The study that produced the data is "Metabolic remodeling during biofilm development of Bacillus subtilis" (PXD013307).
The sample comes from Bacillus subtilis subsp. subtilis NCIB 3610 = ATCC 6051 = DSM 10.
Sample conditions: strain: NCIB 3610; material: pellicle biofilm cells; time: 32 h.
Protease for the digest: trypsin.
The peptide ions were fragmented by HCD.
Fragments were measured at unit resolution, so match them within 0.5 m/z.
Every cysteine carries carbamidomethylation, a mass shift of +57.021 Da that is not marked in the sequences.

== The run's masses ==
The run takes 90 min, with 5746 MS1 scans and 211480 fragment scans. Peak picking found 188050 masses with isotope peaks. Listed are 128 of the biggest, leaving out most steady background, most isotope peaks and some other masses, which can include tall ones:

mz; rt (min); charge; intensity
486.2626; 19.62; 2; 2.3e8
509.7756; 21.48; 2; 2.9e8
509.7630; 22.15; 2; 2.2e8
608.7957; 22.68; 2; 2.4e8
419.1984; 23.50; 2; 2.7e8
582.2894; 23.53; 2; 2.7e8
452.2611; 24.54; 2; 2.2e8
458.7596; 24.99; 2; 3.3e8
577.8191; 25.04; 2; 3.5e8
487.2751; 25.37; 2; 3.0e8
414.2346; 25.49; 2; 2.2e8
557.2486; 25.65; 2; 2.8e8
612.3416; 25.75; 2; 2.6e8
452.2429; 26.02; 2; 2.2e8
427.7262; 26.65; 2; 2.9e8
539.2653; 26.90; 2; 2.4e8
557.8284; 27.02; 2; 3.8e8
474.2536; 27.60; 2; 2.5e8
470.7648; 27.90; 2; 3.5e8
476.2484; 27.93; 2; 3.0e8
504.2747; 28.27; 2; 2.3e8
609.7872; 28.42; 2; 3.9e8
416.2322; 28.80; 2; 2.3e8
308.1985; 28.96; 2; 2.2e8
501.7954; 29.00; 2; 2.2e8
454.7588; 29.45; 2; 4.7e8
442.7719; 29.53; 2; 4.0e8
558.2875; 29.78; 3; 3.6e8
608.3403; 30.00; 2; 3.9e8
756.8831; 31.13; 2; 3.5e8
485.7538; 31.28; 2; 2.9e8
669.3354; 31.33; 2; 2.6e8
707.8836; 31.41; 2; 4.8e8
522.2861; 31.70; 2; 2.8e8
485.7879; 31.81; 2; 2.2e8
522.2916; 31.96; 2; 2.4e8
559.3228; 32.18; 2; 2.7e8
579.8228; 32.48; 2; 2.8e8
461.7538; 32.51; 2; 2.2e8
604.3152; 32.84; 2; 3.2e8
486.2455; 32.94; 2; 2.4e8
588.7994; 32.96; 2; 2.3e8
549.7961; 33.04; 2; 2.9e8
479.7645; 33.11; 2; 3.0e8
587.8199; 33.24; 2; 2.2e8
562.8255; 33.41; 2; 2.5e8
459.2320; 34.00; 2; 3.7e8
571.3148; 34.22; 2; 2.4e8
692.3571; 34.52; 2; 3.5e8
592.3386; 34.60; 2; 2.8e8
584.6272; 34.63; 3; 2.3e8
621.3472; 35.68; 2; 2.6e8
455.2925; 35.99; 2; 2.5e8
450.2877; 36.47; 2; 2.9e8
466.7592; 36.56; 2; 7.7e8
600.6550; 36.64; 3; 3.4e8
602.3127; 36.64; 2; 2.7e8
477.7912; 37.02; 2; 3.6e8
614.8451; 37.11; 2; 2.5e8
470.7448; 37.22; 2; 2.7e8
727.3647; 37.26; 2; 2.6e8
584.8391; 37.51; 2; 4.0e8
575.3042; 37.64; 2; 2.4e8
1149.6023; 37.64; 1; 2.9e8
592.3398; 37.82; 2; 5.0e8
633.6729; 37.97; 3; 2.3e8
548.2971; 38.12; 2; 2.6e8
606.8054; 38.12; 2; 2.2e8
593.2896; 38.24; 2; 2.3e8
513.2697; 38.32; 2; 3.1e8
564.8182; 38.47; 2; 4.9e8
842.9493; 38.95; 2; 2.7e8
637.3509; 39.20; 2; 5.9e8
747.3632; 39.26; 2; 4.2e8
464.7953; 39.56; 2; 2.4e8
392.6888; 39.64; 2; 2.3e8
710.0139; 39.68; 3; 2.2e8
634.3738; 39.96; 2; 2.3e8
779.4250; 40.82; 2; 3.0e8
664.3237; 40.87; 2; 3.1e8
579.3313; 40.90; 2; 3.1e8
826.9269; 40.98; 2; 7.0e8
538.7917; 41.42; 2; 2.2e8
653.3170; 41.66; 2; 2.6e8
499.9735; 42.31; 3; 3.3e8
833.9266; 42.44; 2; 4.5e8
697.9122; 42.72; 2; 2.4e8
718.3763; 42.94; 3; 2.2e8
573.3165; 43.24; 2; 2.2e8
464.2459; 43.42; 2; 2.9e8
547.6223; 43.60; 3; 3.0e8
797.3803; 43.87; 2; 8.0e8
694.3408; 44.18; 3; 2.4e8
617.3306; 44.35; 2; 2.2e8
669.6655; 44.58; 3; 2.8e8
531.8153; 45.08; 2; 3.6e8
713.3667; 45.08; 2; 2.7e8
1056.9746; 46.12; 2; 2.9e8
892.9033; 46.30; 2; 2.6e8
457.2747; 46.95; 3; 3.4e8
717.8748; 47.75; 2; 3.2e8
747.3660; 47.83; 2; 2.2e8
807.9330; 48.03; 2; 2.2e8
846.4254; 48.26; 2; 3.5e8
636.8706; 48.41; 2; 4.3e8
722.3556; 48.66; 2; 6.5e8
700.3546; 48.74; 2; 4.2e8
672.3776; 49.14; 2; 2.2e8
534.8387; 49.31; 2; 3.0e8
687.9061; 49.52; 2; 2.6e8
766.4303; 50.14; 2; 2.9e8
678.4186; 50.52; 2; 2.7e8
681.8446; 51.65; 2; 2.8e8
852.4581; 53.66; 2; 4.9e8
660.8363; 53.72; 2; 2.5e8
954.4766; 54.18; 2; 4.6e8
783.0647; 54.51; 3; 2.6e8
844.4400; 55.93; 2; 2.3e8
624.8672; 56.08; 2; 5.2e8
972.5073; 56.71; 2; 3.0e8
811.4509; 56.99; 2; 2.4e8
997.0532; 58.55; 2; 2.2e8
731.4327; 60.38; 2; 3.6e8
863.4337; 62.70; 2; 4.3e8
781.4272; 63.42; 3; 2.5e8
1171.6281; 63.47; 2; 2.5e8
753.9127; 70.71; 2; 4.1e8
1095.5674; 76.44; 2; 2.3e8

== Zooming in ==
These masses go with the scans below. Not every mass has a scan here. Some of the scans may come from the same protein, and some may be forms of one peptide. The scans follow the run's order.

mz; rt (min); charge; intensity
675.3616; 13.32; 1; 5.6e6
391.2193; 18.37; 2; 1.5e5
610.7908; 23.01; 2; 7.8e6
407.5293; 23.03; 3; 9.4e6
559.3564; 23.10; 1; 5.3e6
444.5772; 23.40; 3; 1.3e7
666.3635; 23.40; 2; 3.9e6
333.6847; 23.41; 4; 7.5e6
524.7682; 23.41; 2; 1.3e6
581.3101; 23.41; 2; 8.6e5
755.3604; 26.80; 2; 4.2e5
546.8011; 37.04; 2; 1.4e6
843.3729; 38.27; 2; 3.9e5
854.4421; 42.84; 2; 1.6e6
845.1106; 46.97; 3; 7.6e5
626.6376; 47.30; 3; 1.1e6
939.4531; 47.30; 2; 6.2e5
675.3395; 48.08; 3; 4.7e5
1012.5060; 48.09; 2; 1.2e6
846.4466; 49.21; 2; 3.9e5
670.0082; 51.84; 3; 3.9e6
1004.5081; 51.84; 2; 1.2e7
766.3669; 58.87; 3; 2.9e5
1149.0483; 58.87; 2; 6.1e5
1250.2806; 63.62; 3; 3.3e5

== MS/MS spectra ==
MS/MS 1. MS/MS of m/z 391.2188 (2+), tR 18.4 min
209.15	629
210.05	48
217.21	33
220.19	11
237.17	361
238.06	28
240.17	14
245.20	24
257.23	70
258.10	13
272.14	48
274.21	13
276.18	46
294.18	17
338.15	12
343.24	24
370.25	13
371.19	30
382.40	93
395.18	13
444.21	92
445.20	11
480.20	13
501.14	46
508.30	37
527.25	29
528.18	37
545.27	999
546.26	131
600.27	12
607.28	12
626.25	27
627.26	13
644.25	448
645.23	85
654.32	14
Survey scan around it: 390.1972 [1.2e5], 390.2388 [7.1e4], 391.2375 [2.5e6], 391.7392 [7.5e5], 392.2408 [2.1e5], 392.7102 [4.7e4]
Identified fragments: no ion series assigned
Interpretation: no reliable match

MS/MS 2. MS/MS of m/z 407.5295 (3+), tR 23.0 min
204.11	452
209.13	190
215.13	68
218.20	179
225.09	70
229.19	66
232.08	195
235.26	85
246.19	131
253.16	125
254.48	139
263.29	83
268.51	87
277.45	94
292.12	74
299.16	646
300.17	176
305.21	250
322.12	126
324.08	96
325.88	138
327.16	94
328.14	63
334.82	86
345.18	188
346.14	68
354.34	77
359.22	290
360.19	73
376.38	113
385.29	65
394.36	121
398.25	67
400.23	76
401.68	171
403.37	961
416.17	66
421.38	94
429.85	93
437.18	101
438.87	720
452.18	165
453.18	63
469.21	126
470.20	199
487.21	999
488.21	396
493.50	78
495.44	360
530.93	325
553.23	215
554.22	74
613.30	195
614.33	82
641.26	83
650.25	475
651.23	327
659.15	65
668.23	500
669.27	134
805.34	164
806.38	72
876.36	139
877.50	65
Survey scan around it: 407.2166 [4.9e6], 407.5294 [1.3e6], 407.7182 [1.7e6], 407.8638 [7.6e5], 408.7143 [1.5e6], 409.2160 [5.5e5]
Identified fragments: 204.11 a2, 218.20 y2, 232.08 b2, 277.45 y5²⁺ or b5²⁺, 305.21 y3, 327.16 b3-H2O, 334.82 y6²⁺ or b6²⁺, 345.18 b3, 385.29 b7²⁺, 401.68 p-H2O³⁺, 403.37 y7²⁺, 416.17 b4, 429.85 y8-H2O²⁺, 438.87 y8²⁺, 452.18 y4, 453.18 y4 iso1, 495.44 y9²⁺, 530.93 y10²⁺, 553.23 y5 or b5, 650.25 b6-H2O or y6-H2O, 668.23 b6 or y6, 805.34 y7, 806.38 y7 iso1, 876.36 y8, 877.50 y8 iso1
Interpretation: CALAHDTFSAK (99%)
Source protein: Putative sugar phosphate isomerase YwlF (ywlF, P39156)

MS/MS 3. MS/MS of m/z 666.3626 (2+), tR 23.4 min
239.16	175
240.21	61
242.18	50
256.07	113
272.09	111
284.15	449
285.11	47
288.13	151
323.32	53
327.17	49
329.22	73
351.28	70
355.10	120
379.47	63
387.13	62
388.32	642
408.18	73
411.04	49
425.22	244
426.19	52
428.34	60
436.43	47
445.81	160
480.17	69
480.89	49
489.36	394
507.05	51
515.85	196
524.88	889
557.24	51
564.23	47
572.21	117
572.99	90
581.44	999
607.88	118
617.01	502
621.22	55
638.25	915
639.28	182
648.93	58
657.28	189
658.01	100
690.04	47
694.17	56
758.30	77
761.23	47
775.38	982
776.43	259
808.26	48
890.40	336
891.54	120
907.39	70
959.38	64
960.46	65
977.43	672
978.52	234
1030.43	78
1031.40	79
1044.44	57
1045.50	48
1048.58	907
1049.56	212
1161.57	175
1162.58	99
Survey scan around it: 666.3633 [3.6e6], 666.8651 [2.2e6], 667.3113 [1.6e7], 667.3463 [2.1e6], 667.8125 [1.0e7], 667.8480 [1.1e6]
Identified fragments: 256.07 a3, 284.15 b3, 288.13 y2, 327.17 a4, 355.10 b4, 388.32 y7²⁺, 408.18 y3-NH3, 425.22 y3, 426.19 y3 iso1, 445.81 y8²⁺, 489.36 y9²⁺, 515.85 y10-H2O²⁺, 524.88 y10²⁺, 557.24 b6, 564.23 y5-NH3, 572.21 y11-H2O²⁺, 581.44 y5 or y11²⁺, 607.88 y12-H2O²⁺, 617.01 y12²⁺, 621.22 y6-NH3, 638.25 y6, 639.28 y6 iso1, 657.28 p-H2O²⁺, 694.17 b7, 758.30 y7-NH3, 775.38 y7, 776.43 y7 iso1, 808.26 b9, 890.40 y8, 891.54 y8 iso1, 907.39 b10, 959.38 y9-H2O, 960.46 y9-NH3, 977.43 y9, 978.52 y9 iso1, 1030.43 y10-H2O, 1031.40 y10-NH3, 1044.44 b11, 1045.50 b11 iso1, 1048.58 y10, 1049.56 y10 iso1, 1161.57 y11, 1162.58 y11 iso1
Interpretation: VAIASDHGGVHIR (99%)
Source protein: Putative sugar phosphate isomerase YwlF (ywlF, P39156)

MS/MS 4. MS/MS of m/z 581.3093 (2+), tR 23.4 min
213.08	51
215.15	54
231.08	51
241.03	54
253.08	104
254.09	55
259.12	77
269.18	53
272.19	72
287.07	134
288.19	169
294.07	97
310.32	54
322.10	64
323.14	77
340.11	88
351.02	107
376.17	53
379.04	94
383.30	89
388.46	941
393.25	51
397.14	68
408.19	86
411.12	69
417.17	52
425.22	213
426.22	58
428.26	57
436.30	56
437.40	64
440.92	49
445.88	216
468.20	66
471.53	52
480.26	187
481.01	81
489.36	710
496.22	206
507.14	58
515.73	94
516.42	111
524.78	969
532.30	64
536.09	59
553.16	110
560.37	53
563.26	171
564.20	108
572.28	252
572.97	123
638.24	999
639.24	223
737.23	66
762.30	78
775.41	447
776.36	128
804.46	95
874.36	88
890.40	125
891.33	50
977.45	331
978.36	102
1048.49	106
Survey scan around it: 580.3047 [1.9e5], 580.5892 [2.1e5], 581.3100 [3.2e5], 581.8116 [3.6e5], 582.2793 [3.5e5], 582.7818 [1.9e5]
Against scan 3, this peptide measures about 170.11 Da lighter. The two peak together, so the shorter may have broken off the longer in the ion source. The peaks in common include scan 3's y7, y7²⁺, y8, y8²⁺, y9, y9²⁺, y10 and y10²⁺. Moved by the same mass: scan 3's b10 to 737.23 (b8 here), b11 to 874.36 (b9 here).
Identified fragments: 272.19 b3, 288.19 y2, 388.46 y7²⁺, 408.19 y3-NH3, 425.22 y3, 426.22 y3 iso1, 445.88 y8²⁺, 489.36 y9²⁺, 496.22 a5, 515.73 y10-H2O²⁺, 524.78 y10²⁺, 563.26 b6-H2O, 572.28 p-H2O²⁺, 638.24 y6 or b7, 737.23 b8, 775.41 y7, 776.36 y7 iso1, 874.36 b9, 890.40 y8, 891.33 y8 iso1, 977.45 y9, 978.36 y9 iso1, 1048.49 y10
Interpretation: IASDHGGVHIR (99%)
Source protein: Putative sugar phosphate isomerase YwlF (ywlF, P39156)

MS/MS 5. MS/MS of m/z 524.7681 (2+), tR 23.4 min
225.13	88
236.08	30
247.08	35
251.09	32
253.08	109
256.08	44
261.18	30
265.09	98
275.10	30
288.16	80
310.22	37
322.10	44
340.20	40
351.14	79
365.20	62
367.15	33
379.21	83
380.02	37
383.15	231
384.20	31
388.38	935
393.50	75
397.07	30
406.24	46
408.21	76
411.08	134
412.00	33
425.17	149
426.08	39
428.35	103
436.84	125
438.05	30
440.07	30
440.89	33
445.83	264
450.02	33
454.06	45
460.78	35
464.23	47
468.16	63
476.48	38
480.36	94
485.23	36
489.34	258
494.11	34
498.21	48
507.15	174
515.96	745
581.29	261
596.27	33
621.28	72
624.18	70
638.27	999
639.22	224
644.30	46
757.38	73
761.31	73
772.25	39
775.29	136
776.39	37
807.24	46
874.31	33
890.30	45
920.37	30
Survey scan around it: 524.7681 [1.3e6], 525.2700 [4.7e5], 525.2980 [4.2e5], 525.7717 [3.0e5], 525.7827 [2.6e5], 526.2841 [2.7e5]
Compared with scan 4, this peptide measures about 113.08 Da lighter. The two peak together, so the shorter may have broken off the longer in the ion source. The peaks in common include scan 4's y2, y3, y7, y7²⁺, y8, y8²⁺ and y9²⁺. Shifted by that mass: scan 4's b8 to 624.18 (b7 here), b9 to 761.31 (b8 here).
Identified fragments: 256.08 b3-H2O, 288.16 y2, 383.15 a4, 388.38 y7²⁺, 408.21 y3-NH3, 411.08 b4, 412.00 b4 iso1, 425.17 y3, 426.08 y3 iso1, 436.84 y8-H2O²⁺, 440.07 a5, 445.83 y8²⁺, 450.02 b5-H2O, 468.16 b5, 480.36 y9-H2O²⁺, 489.34 y9²⁺, 507.15 b6-H2O, 515.96 p-H2O²⁺, 581.29 y5, 621.28 y6-NH3, 624.18 b7, 638.27 y6, 639.22 y6 iso1, 757.38 y7-H2O, 761.31 b8, 775.29 y7, 776.39 y7 iso1, 874.31 b9, 890.30 y8
Interpretation: ASDHGGVHIR (99%)
Source protein: Putative sugar phosphate isomerase YwlF (ywlF, P39156)

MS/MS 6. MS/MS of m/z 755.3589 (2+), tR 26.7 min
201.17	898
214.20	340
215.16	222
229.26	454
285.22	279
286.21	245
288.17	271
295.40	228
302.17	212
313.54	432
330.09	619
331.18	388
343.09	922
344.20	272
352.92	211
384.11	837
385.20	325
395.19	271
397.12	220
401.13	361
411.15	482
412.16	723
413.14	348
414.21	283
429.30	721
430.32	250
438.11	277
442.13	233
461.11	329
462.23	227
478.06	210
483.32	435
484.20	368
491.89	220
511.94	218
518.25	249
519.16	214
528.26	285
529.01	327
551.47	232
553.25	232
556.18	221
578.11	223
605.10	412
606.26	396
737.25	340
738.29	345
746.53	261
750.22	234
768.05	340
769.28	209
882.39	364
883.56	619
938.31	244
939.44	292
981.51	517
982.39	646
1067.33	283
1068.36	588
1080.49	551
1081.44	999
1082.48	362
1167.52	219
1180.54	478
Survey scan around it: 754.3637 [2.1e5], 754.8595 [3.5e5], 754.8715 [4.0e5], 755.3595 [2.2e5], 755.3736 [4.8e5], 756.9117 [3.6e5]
Identified fragments: 302.17 a4, 330.09 b4, 411.15 b5-H2O, 412.16 b5-NH3, 429.30 b5, 430.32 b5 iso1, 442.13 y8²⁺, 462.23 y4, 491.89 y9²⁺, 519.16 y5, 528.26 b6, 606.26 y6, 746.53 p-H2O²⁺, 769.28 y7, 982.39 y9, 1081.44 y10, 1082.48 y10 iso1, 1180.54 y11
Interpretation: SGANVVVNYSGN[Deamidated]EAK (50%); SGANVVVN[Deamidated]YSGNEAK (20%)
Source protein: 3-oxoacyl-[acyl-carrier-protein] reductase FabG (fabG, P51831), if the peptide is right

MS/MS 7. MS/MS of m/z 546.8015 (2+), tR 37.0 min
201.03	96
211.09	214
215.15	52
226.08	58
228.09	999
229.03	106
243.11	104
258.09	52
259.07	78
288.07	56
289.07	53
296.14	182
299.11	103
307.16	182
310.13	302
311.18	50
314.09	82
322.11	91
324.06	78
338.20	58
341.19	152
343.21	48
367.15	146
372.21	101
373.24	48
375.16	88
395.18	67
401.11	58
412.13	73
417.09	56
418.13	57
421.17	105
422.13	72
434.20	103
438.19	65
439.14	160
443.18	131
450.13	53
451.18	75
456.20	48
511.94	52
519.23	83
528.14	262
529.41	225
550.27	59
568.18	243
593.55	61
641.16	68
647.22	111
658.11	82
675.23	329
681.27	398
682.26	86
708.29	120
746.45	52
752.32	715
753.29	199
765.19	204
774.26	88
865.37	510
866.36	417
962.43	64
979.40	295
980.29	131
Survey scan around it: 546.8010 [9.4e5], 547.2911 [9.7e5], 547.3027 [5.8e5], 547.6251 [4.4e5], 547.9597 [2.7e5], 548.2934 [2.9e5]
Identified fragments: 211.09 b2-NH3, 228.09 b2, 310.13 y2, 324.06 b3-NH3, 341.19 b3, 395.18 b4-NH3, 412.13 b4, 421.17 y3-H2O, 439.14 y3, 550.27 y4-H2O, 568.18 y4, 681.27 y5, 682.26 y5 iso1, 752.32 y6, 753.29 y6 iso1, 865.37 y7, 962.43 y8-NH3, 979.40 y8, 980.29 y8 iso1
Interpretation: INIAIEEYK (99%)
Source protein: Cell division protein DivIB (divIB, P16655)

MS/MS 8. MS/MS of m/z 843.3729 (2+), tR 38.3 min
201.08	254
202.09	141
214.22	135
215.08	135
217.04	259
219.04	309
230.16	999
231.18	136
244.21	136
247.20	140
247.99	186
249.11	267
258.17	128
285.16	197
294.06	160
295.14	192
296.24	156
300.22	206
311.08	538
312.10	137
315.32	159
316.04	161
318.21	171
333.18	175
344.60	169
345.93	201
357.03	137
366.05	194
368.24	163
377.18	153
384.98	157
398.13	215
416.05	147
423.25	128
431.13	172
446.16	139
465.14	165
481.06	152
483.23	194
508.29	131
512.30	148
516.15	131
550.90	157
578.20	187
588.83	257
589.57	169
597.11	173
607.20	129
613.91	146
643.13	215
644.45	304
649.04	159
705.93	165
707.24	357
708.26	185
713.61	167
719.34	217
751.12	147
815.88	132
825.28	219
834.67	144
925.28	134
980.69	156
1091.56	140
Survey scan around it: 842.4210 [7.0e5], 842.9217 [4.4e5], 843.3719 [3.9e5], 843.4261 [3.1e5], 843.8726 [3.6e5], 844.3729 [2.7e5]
Identified fragments: 249.11 y2, 311.08 b2, 597.11 b5, 607.20 y6-H2O, 834.67 p-H2O²⁺
Interpretation: YM[Oxidation]TGQTLHIDGGM[Oxidation]VM (90%)
Source protein: 3-oxoacyl-[acyl-carrier-protein] reductase FabG (fabG, P51831)

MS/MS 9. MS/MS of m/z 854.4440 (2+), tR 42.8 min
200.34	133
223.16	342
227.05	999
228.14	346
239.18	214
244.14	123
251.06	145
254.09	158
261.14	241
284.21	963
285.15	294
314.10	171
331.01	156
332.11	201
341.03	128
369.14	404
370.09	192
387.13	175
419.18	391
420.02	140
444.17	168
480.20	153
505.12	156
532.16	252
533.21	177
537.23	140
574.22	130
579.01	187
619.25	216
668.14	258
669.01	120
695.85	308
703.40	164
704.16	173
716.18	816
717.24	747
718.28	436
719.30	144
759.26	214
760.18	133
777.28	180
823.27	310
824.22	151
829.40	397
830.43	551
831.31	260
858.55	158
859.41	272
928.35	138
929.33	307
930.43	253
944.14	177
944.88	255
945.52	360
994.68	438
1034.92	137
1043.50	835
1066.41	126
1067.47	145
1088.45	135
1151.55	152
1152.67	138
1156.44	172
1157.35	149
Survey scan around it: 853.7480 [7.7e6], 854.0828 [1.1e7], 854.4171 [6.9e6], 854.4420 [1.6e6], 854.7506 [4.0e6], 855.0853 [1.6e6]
Identified fragments: 244.14 y2-NH3, 261.14 y2, 284.21 b3, 314.10 y3-H2O, 332.11 y3, 419.18 y4, 420.02 y4 iso1, 532.16 y5, 619.25 y6, 823.27 y8, 824.22 y8 iso1, 1151.55 y12, 1152.67 y12 iso1
Interpretation: GILICGTGIGM[Oxidation]SISANK (90%)
Source protein: Putative sugar phosphate isomerase YwlF (ywlF, P39156)

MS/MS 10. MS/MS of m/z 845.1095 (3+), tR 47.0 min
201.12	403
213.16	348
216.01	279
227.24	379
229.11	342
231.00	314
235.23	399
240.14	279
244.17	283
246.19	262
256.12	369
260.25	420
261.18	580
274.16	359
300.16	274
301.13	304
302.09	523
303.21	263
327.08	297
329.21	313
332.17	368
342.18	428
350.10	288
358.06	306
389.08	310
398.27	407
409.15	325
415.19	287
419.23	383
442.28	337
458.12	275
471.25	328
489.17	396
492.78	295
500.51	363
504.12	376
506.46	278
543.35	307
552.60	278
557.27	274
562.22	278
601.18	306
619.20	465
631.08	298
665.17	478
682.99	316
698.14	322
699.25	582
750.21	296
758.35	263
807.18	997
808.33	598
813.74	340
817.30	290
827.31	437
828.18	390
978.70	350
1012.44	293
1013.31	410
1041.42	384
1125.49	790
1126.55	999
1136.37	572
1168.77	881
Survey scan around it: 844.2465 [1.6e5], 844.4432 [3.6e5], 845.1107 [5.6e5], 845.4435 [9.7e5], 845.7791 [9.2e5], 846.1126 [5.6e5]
Compared with scan 9, the neutral mass is about 825.43 Da heavier. Shared peaks include that scan's y2, y3, y4 and y6.
Identified fragments: 261.18 y2, 332.17 y3, 419.23 y4, 619.20 y6, 750.21 y7, 807.18 y8 or b16²⁺, 1012.44 b10, 1125.49 b11
Interpretation: VVSGEVDRGILICGTGIGMSISANK (90%)
Source protein: Putative sugar phosphate isomerase YwlF (ywlF, P39156)

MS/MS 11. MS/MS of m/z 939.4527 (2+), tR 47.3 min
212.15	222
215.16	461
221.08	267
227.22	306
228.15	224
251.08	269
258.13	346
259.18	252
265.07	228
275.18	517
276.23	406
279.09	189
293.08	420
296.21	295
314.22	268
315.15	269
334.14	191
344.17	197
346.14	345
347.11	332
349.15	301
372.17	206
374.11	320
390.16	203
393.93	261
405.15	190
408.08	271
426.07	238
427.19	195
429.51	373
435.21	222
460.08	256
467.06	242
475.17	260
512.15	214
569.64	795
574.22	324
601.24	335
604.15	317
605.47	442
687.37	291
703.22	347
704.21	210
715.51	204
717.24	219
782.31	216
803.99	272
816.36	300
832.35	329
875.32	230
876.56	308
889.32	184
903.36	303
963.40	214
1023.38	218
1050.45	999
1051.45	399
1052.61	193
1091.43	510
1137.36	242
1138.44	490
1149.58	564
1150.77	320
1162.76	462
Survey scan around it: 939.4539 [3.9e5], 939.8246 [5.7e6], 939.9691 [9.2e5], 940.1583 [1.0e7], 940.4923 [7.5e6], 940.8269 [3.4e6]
Identified fragments: 374.11 y3, 405.15 b3, 601.24 y5
Interpretation: M[Oxidation]KEDEWDDVININLK (90%)
Source protein: 3-oxoacyl-[acyl-carrier-protein] reductase FabG (fabG, P51831)

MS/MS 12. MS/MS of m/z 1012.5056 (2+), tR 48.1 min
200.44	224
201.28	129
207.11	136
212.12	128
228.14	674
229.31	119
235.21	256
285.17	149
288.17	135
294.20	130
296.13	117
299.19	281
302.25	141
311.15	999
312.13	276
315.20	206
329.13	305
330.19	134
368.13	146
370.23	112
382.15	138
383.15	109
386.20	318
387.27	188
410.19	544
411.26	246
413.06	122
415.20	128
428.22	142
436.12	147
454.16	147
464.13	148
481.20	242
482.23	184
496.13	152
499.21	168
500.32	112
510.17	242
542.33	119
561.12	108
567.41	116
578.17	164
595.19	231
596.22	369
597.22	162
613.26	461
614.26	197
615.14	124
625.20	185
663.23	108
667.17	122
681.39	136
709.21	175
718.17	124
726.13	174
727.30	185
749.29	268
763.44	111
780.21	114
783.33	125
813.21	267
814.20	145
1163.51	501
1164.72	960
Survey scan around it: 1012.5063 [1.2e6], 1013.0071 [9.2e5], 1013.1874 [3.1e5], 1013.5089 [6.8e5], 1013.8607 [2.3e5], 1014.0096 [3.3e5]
Identified fragments: 228.14 b2, 311.15 b3-H2O, 329.13 b3, 410.19 b4-H2O, 428.22 b4, 510.17 y4, 542.33 b5, 595.19 b6-H2O, 596.22 b6-NH3, 597.22 b6-NH3 iso1, 613.26 b6, 625.20 y5, 709.21 y6-NH3 or b7-NH3, 726.13 y6, 813.21 y7, 814.20 y7 iso1
Interpretation: NITVNAIAPGFISTDM[Oxidation]TDK (99%)
Source protein: 3-oxoacyl-[acyl-carrier-protein] reductase FabG (fabG, P51831)

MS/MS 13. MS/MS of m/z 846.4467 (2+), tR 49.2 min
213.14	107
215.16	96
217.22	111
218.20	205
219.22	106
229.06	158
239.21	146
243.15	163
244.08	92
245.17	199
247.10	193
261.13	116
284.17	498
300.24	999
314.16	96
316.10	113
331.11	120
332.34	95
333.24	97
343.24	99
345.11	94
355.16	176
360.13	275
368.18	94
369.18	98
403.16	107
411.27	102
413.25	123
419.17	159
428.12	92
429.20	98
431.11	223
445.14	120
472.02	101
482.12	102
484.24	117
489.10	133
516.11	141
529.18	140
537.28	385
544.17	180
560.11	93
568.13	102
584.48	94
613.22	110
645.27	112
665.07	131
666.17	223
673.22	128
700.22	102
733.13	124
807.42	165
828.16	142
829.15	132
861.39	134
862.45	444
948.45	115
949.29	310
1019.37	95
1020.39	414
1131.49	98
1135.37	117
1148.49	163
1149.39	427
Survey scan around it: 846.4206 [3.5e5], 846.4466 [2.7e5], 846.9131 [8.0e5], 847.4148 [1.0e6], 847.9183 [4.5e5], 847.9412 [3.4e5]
Relative to scan 9, the neutral mass is about 15.99 Da lighter. Recurring here: scan 9's b3, y2 and y4. Shifted by that mass: that scan's y8 to 807.42, y12 to 1135.37.
Identified fragments: 243.15 y2-H2O, 261.13 y2, 284.17 b3, 314.16 y3-H2O, 369.18 a4, 419.17 y4, 807.42 y8, 1135.37 y12
Interpretation: GILICGTGIGMSISANK (90%)
Source protein: Putative sugar phosphate isomerase YwlF (ywlF, P39156)

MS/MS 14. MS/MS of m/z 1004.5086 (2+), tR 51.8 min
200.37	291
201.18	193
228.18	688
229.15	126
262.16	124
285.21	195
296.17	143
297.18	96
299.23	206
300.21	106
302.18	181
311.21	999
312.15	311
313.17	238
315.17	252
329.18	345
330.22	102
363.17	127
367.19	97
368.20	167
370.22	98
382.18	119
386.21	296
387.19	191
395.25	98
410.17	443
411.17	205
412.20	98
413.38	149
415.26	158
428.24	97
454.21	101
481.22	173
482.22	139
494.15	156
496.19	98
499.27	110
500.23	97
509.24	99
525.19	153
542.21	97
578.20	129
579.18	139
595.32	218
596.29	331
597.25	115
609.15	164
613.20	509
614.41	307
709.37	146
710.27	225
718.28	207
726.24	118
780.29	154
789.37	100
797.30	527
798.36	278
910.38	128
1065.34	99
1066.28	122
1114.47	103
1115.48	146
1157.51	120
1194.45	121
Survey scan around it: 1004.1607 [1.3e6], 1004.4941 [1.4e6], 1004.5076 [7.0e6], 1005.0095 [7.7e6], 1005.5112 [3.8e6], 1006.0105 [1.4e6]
Compared with scan 12, this peptide measures about 15.99 Da lighter. The peaks in common include scan 12's b2, b3, b4, b5 and b6. Moved by the same mass: scan 12's y4 to 494.15, y5 to 609.15, y6 to 710.27, y7 to 797.30.
Identified fragments: 228.18 b2, 262.16 y2, 311.21 b3-H2O, 329.18 b3, 363.17 y3, 410.17 b4-H2O, 428.24 b4, 494.15 y4, 525.19 b5-NH3, 542.21 b5, 595.32 b6-H2O, 596.29 b6-NH3, 597.25 b6-NH3 iso1, 609.15 y5, 613.20 b6, 709.37 b7-NH3, 710.27 y6, 726.24 b7, 780.29 y7-NH3 or b8-NH3, 797.30 y7, 798.36 y7 iso1, 910.38 y8, 1114.47 y10
Interpretation: NITVNAIAPGFISTDMTDK (99%)
Source protein: 3-oxoacyl-[acyl-carrier-protein] reductase FabG (fabG, P51831)

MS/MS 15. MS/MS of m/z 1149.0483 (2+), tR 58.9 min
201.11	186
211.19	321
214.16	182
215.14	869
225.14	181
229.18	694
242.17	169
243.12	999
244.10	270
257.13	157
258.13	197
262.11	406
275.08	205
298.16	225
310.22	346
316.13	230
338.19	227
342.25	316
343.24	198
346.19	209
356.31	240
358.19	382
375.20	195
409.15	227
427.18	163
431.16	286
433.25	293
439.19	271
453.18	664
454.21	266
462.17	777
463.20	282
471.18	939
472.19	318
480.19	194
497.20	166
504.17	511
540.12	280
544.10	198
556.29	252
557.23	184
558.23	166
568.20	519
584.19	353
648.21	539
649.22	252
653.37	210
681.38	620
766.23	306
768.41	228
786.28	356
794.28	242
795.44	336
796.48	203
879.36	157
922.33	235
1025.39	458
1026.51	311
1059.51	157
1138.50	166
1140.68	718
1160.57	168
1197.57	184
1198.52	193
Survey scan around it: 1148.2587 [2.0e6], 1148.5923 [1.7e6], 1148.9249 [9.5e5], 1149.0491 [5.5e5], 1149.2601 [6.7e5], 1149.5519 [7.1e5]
Identified fragments: 215.14 a2, 225.14 b2-H2O, 243.12 b2, 262.11 y2, 338.19 b3-H2O, 375.20 y3, 453.18 b4-H2O, 454.21 b4-H2O iso1, 462.17 y4, 463.20 y4 iso1, 471.18 b4, 472.19 b4 iso1, 556.29 a5, 584.19 b5, 648.21 y5, 649.22 y5 iso1, 653.37 b6-H2O, 768.41 b7-H2O, 786.28 b7, 795.44 y6, 796.48 y6 iso1, 1025.39 y8, 1026.51 y8 iso1, 1197.57 y10
Interpretation: EIIDLSDINSGDTEFWSLDK (99%)
Source protein: Cell division protein DivIB (divIB, P16655)

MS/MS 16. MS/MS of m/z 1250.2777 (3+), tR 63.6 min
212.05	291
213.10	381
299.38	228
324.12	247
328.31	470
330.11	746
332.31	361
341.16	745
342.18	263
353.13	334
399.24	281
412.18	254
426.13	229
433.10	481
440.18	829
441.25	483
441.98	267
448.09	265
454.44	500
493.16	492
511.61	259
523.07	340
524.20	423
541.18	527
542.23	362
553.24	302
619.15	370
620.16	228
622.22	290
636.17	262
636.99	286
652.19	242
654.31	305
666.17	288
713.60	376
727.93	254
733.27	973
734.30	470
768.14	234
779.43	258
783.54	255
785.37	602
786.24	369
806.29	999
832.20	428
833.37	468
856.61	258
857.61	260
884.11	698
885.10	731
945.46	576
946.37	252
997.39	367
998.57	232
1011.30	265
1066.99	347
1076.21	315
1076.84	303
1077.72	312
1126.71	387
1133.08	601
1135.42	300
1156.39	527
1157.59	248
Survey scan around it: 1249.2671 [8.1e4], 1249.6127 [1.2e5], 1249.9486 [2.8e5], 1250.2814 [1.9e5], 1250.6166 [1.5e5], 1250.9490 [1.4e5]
Identified fragments: 330.11 b3, 332.31 y3, 433.10 y4, 493.16 b4, 619.15 y5, 733.27 y6, 734.30 y6 iso1, 785.37 b6, 786.24 b6 iso1, 832.20 y7, 856.61 y16²⁺, 884.11 b7, 945.46 y8, 946.37 y8 iso1, 997.39 b8, 998.57 b8 iso1, 1076.21 y20²⁺, 1133.08 y21²⁺
Interpretation: DDVYYEVLENGSVLPNEVTPDDAGPILVNWTNAK isolated at M+2 (40%); DDVYYEVLENGSVLPNEVTPDDAGPILVN[Deamidated]WTNAK isolated at M+1 (40%); DDVYYEVLEN[Deamidated]GSVLPNEVTPDDAGPILVNWTNAK isolated at M+1 (5%)
Source protein: Cell division protein DivIB (divIB, P16655)

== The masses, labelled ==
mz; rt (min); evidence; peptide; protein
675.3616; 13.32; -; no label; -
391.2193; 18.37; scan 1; no label; -
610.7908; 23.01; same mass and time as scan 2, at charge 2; CALAHDTFSAK; ywlF
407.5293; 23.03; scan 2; CALAHDTFSAK; ywlF
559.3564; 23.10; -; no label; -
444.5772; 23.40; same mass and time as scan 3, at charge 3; VAIASDHGGVHIR; ywlF
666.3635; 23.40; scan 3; VAIASDHGGVHIR; ywlF
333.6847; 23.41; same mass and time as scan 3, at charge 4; VAIASDHGGVHIR; ywlF
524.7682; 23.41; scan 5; ASDHGGVHIR; ywlF
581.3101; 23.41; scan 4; IASDHGGVHIR; ywlF
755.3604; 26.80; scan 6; SGANVVVNYSGN[Deamidated]EAK (uncertain); fabG, if the peptide is right
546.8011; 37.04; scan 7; INIAIEEYK; divIB
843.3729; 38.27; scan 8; YM[Oxidation]TGQTLHIDGGM[Oxidation]VM; fabG
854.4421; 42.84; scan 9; GILICGTGIGM[Oxidation]SISANK; ywlF
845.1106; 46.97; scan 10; VVSGEVDRGILICGTGIGMSISANK; ywlF
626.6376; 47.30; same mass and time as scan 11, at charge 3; M[Oxidation]KEDEWDDVININLK; fabG
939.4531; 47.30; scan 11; M[Oxidation]KEDEWDDVININLK; fabG
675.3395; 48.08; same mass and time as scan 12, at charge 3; NITVNAIAPGFISTDM[Oxidation]TDK; fabG
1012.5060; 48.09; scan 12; NITVNAIAPGFISTDM[Oxidation]TDK; fabG
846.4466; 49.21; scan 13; GILICGTGIGMSISANK; ywlF
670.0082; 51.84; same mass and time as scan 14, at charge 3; NITVNAIAPGFISTDMTDK; fabG
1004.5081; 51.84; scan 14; NITVNAIAPGFISTDMTDK; fabG
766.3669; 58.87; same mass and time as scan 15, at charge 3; EIIDLSDINSGDTEFWSLDK; divIB
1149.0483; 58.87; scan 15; EIIDLSDINSGDTEFWSLDK; divIB
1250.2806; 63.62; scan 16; DDVYYEVLENGSVLPNEVTPDDAGPILVNWTNAK isolated at M+2 (uncertain); divIB

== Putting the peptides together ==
- Scans 2, 3, 4, 5, 9, 10 and 13: 6 peptides of Putative sugar phosphate isomerase YwlF (ywlF, P39156). These scans cover residues 3-15, 54-78 and 84-94 of its 149 residues.
- Scans 7, 15 and 16: 3 peptides of Cell division protein DivIB (divIB, P16655). These scans cover residues 71-90, 116-124 and 132-165 of its 263 residues.
- Scans 8, 11, 12 and 14: 3 peptides of 3-oxoacyl-[acyl-carrier-protein] reductase FabG (fabG, P51831). These scans cover residues 101-115, 176-194 and 232-246 of its 246 residues. Scan 6 may belong here too.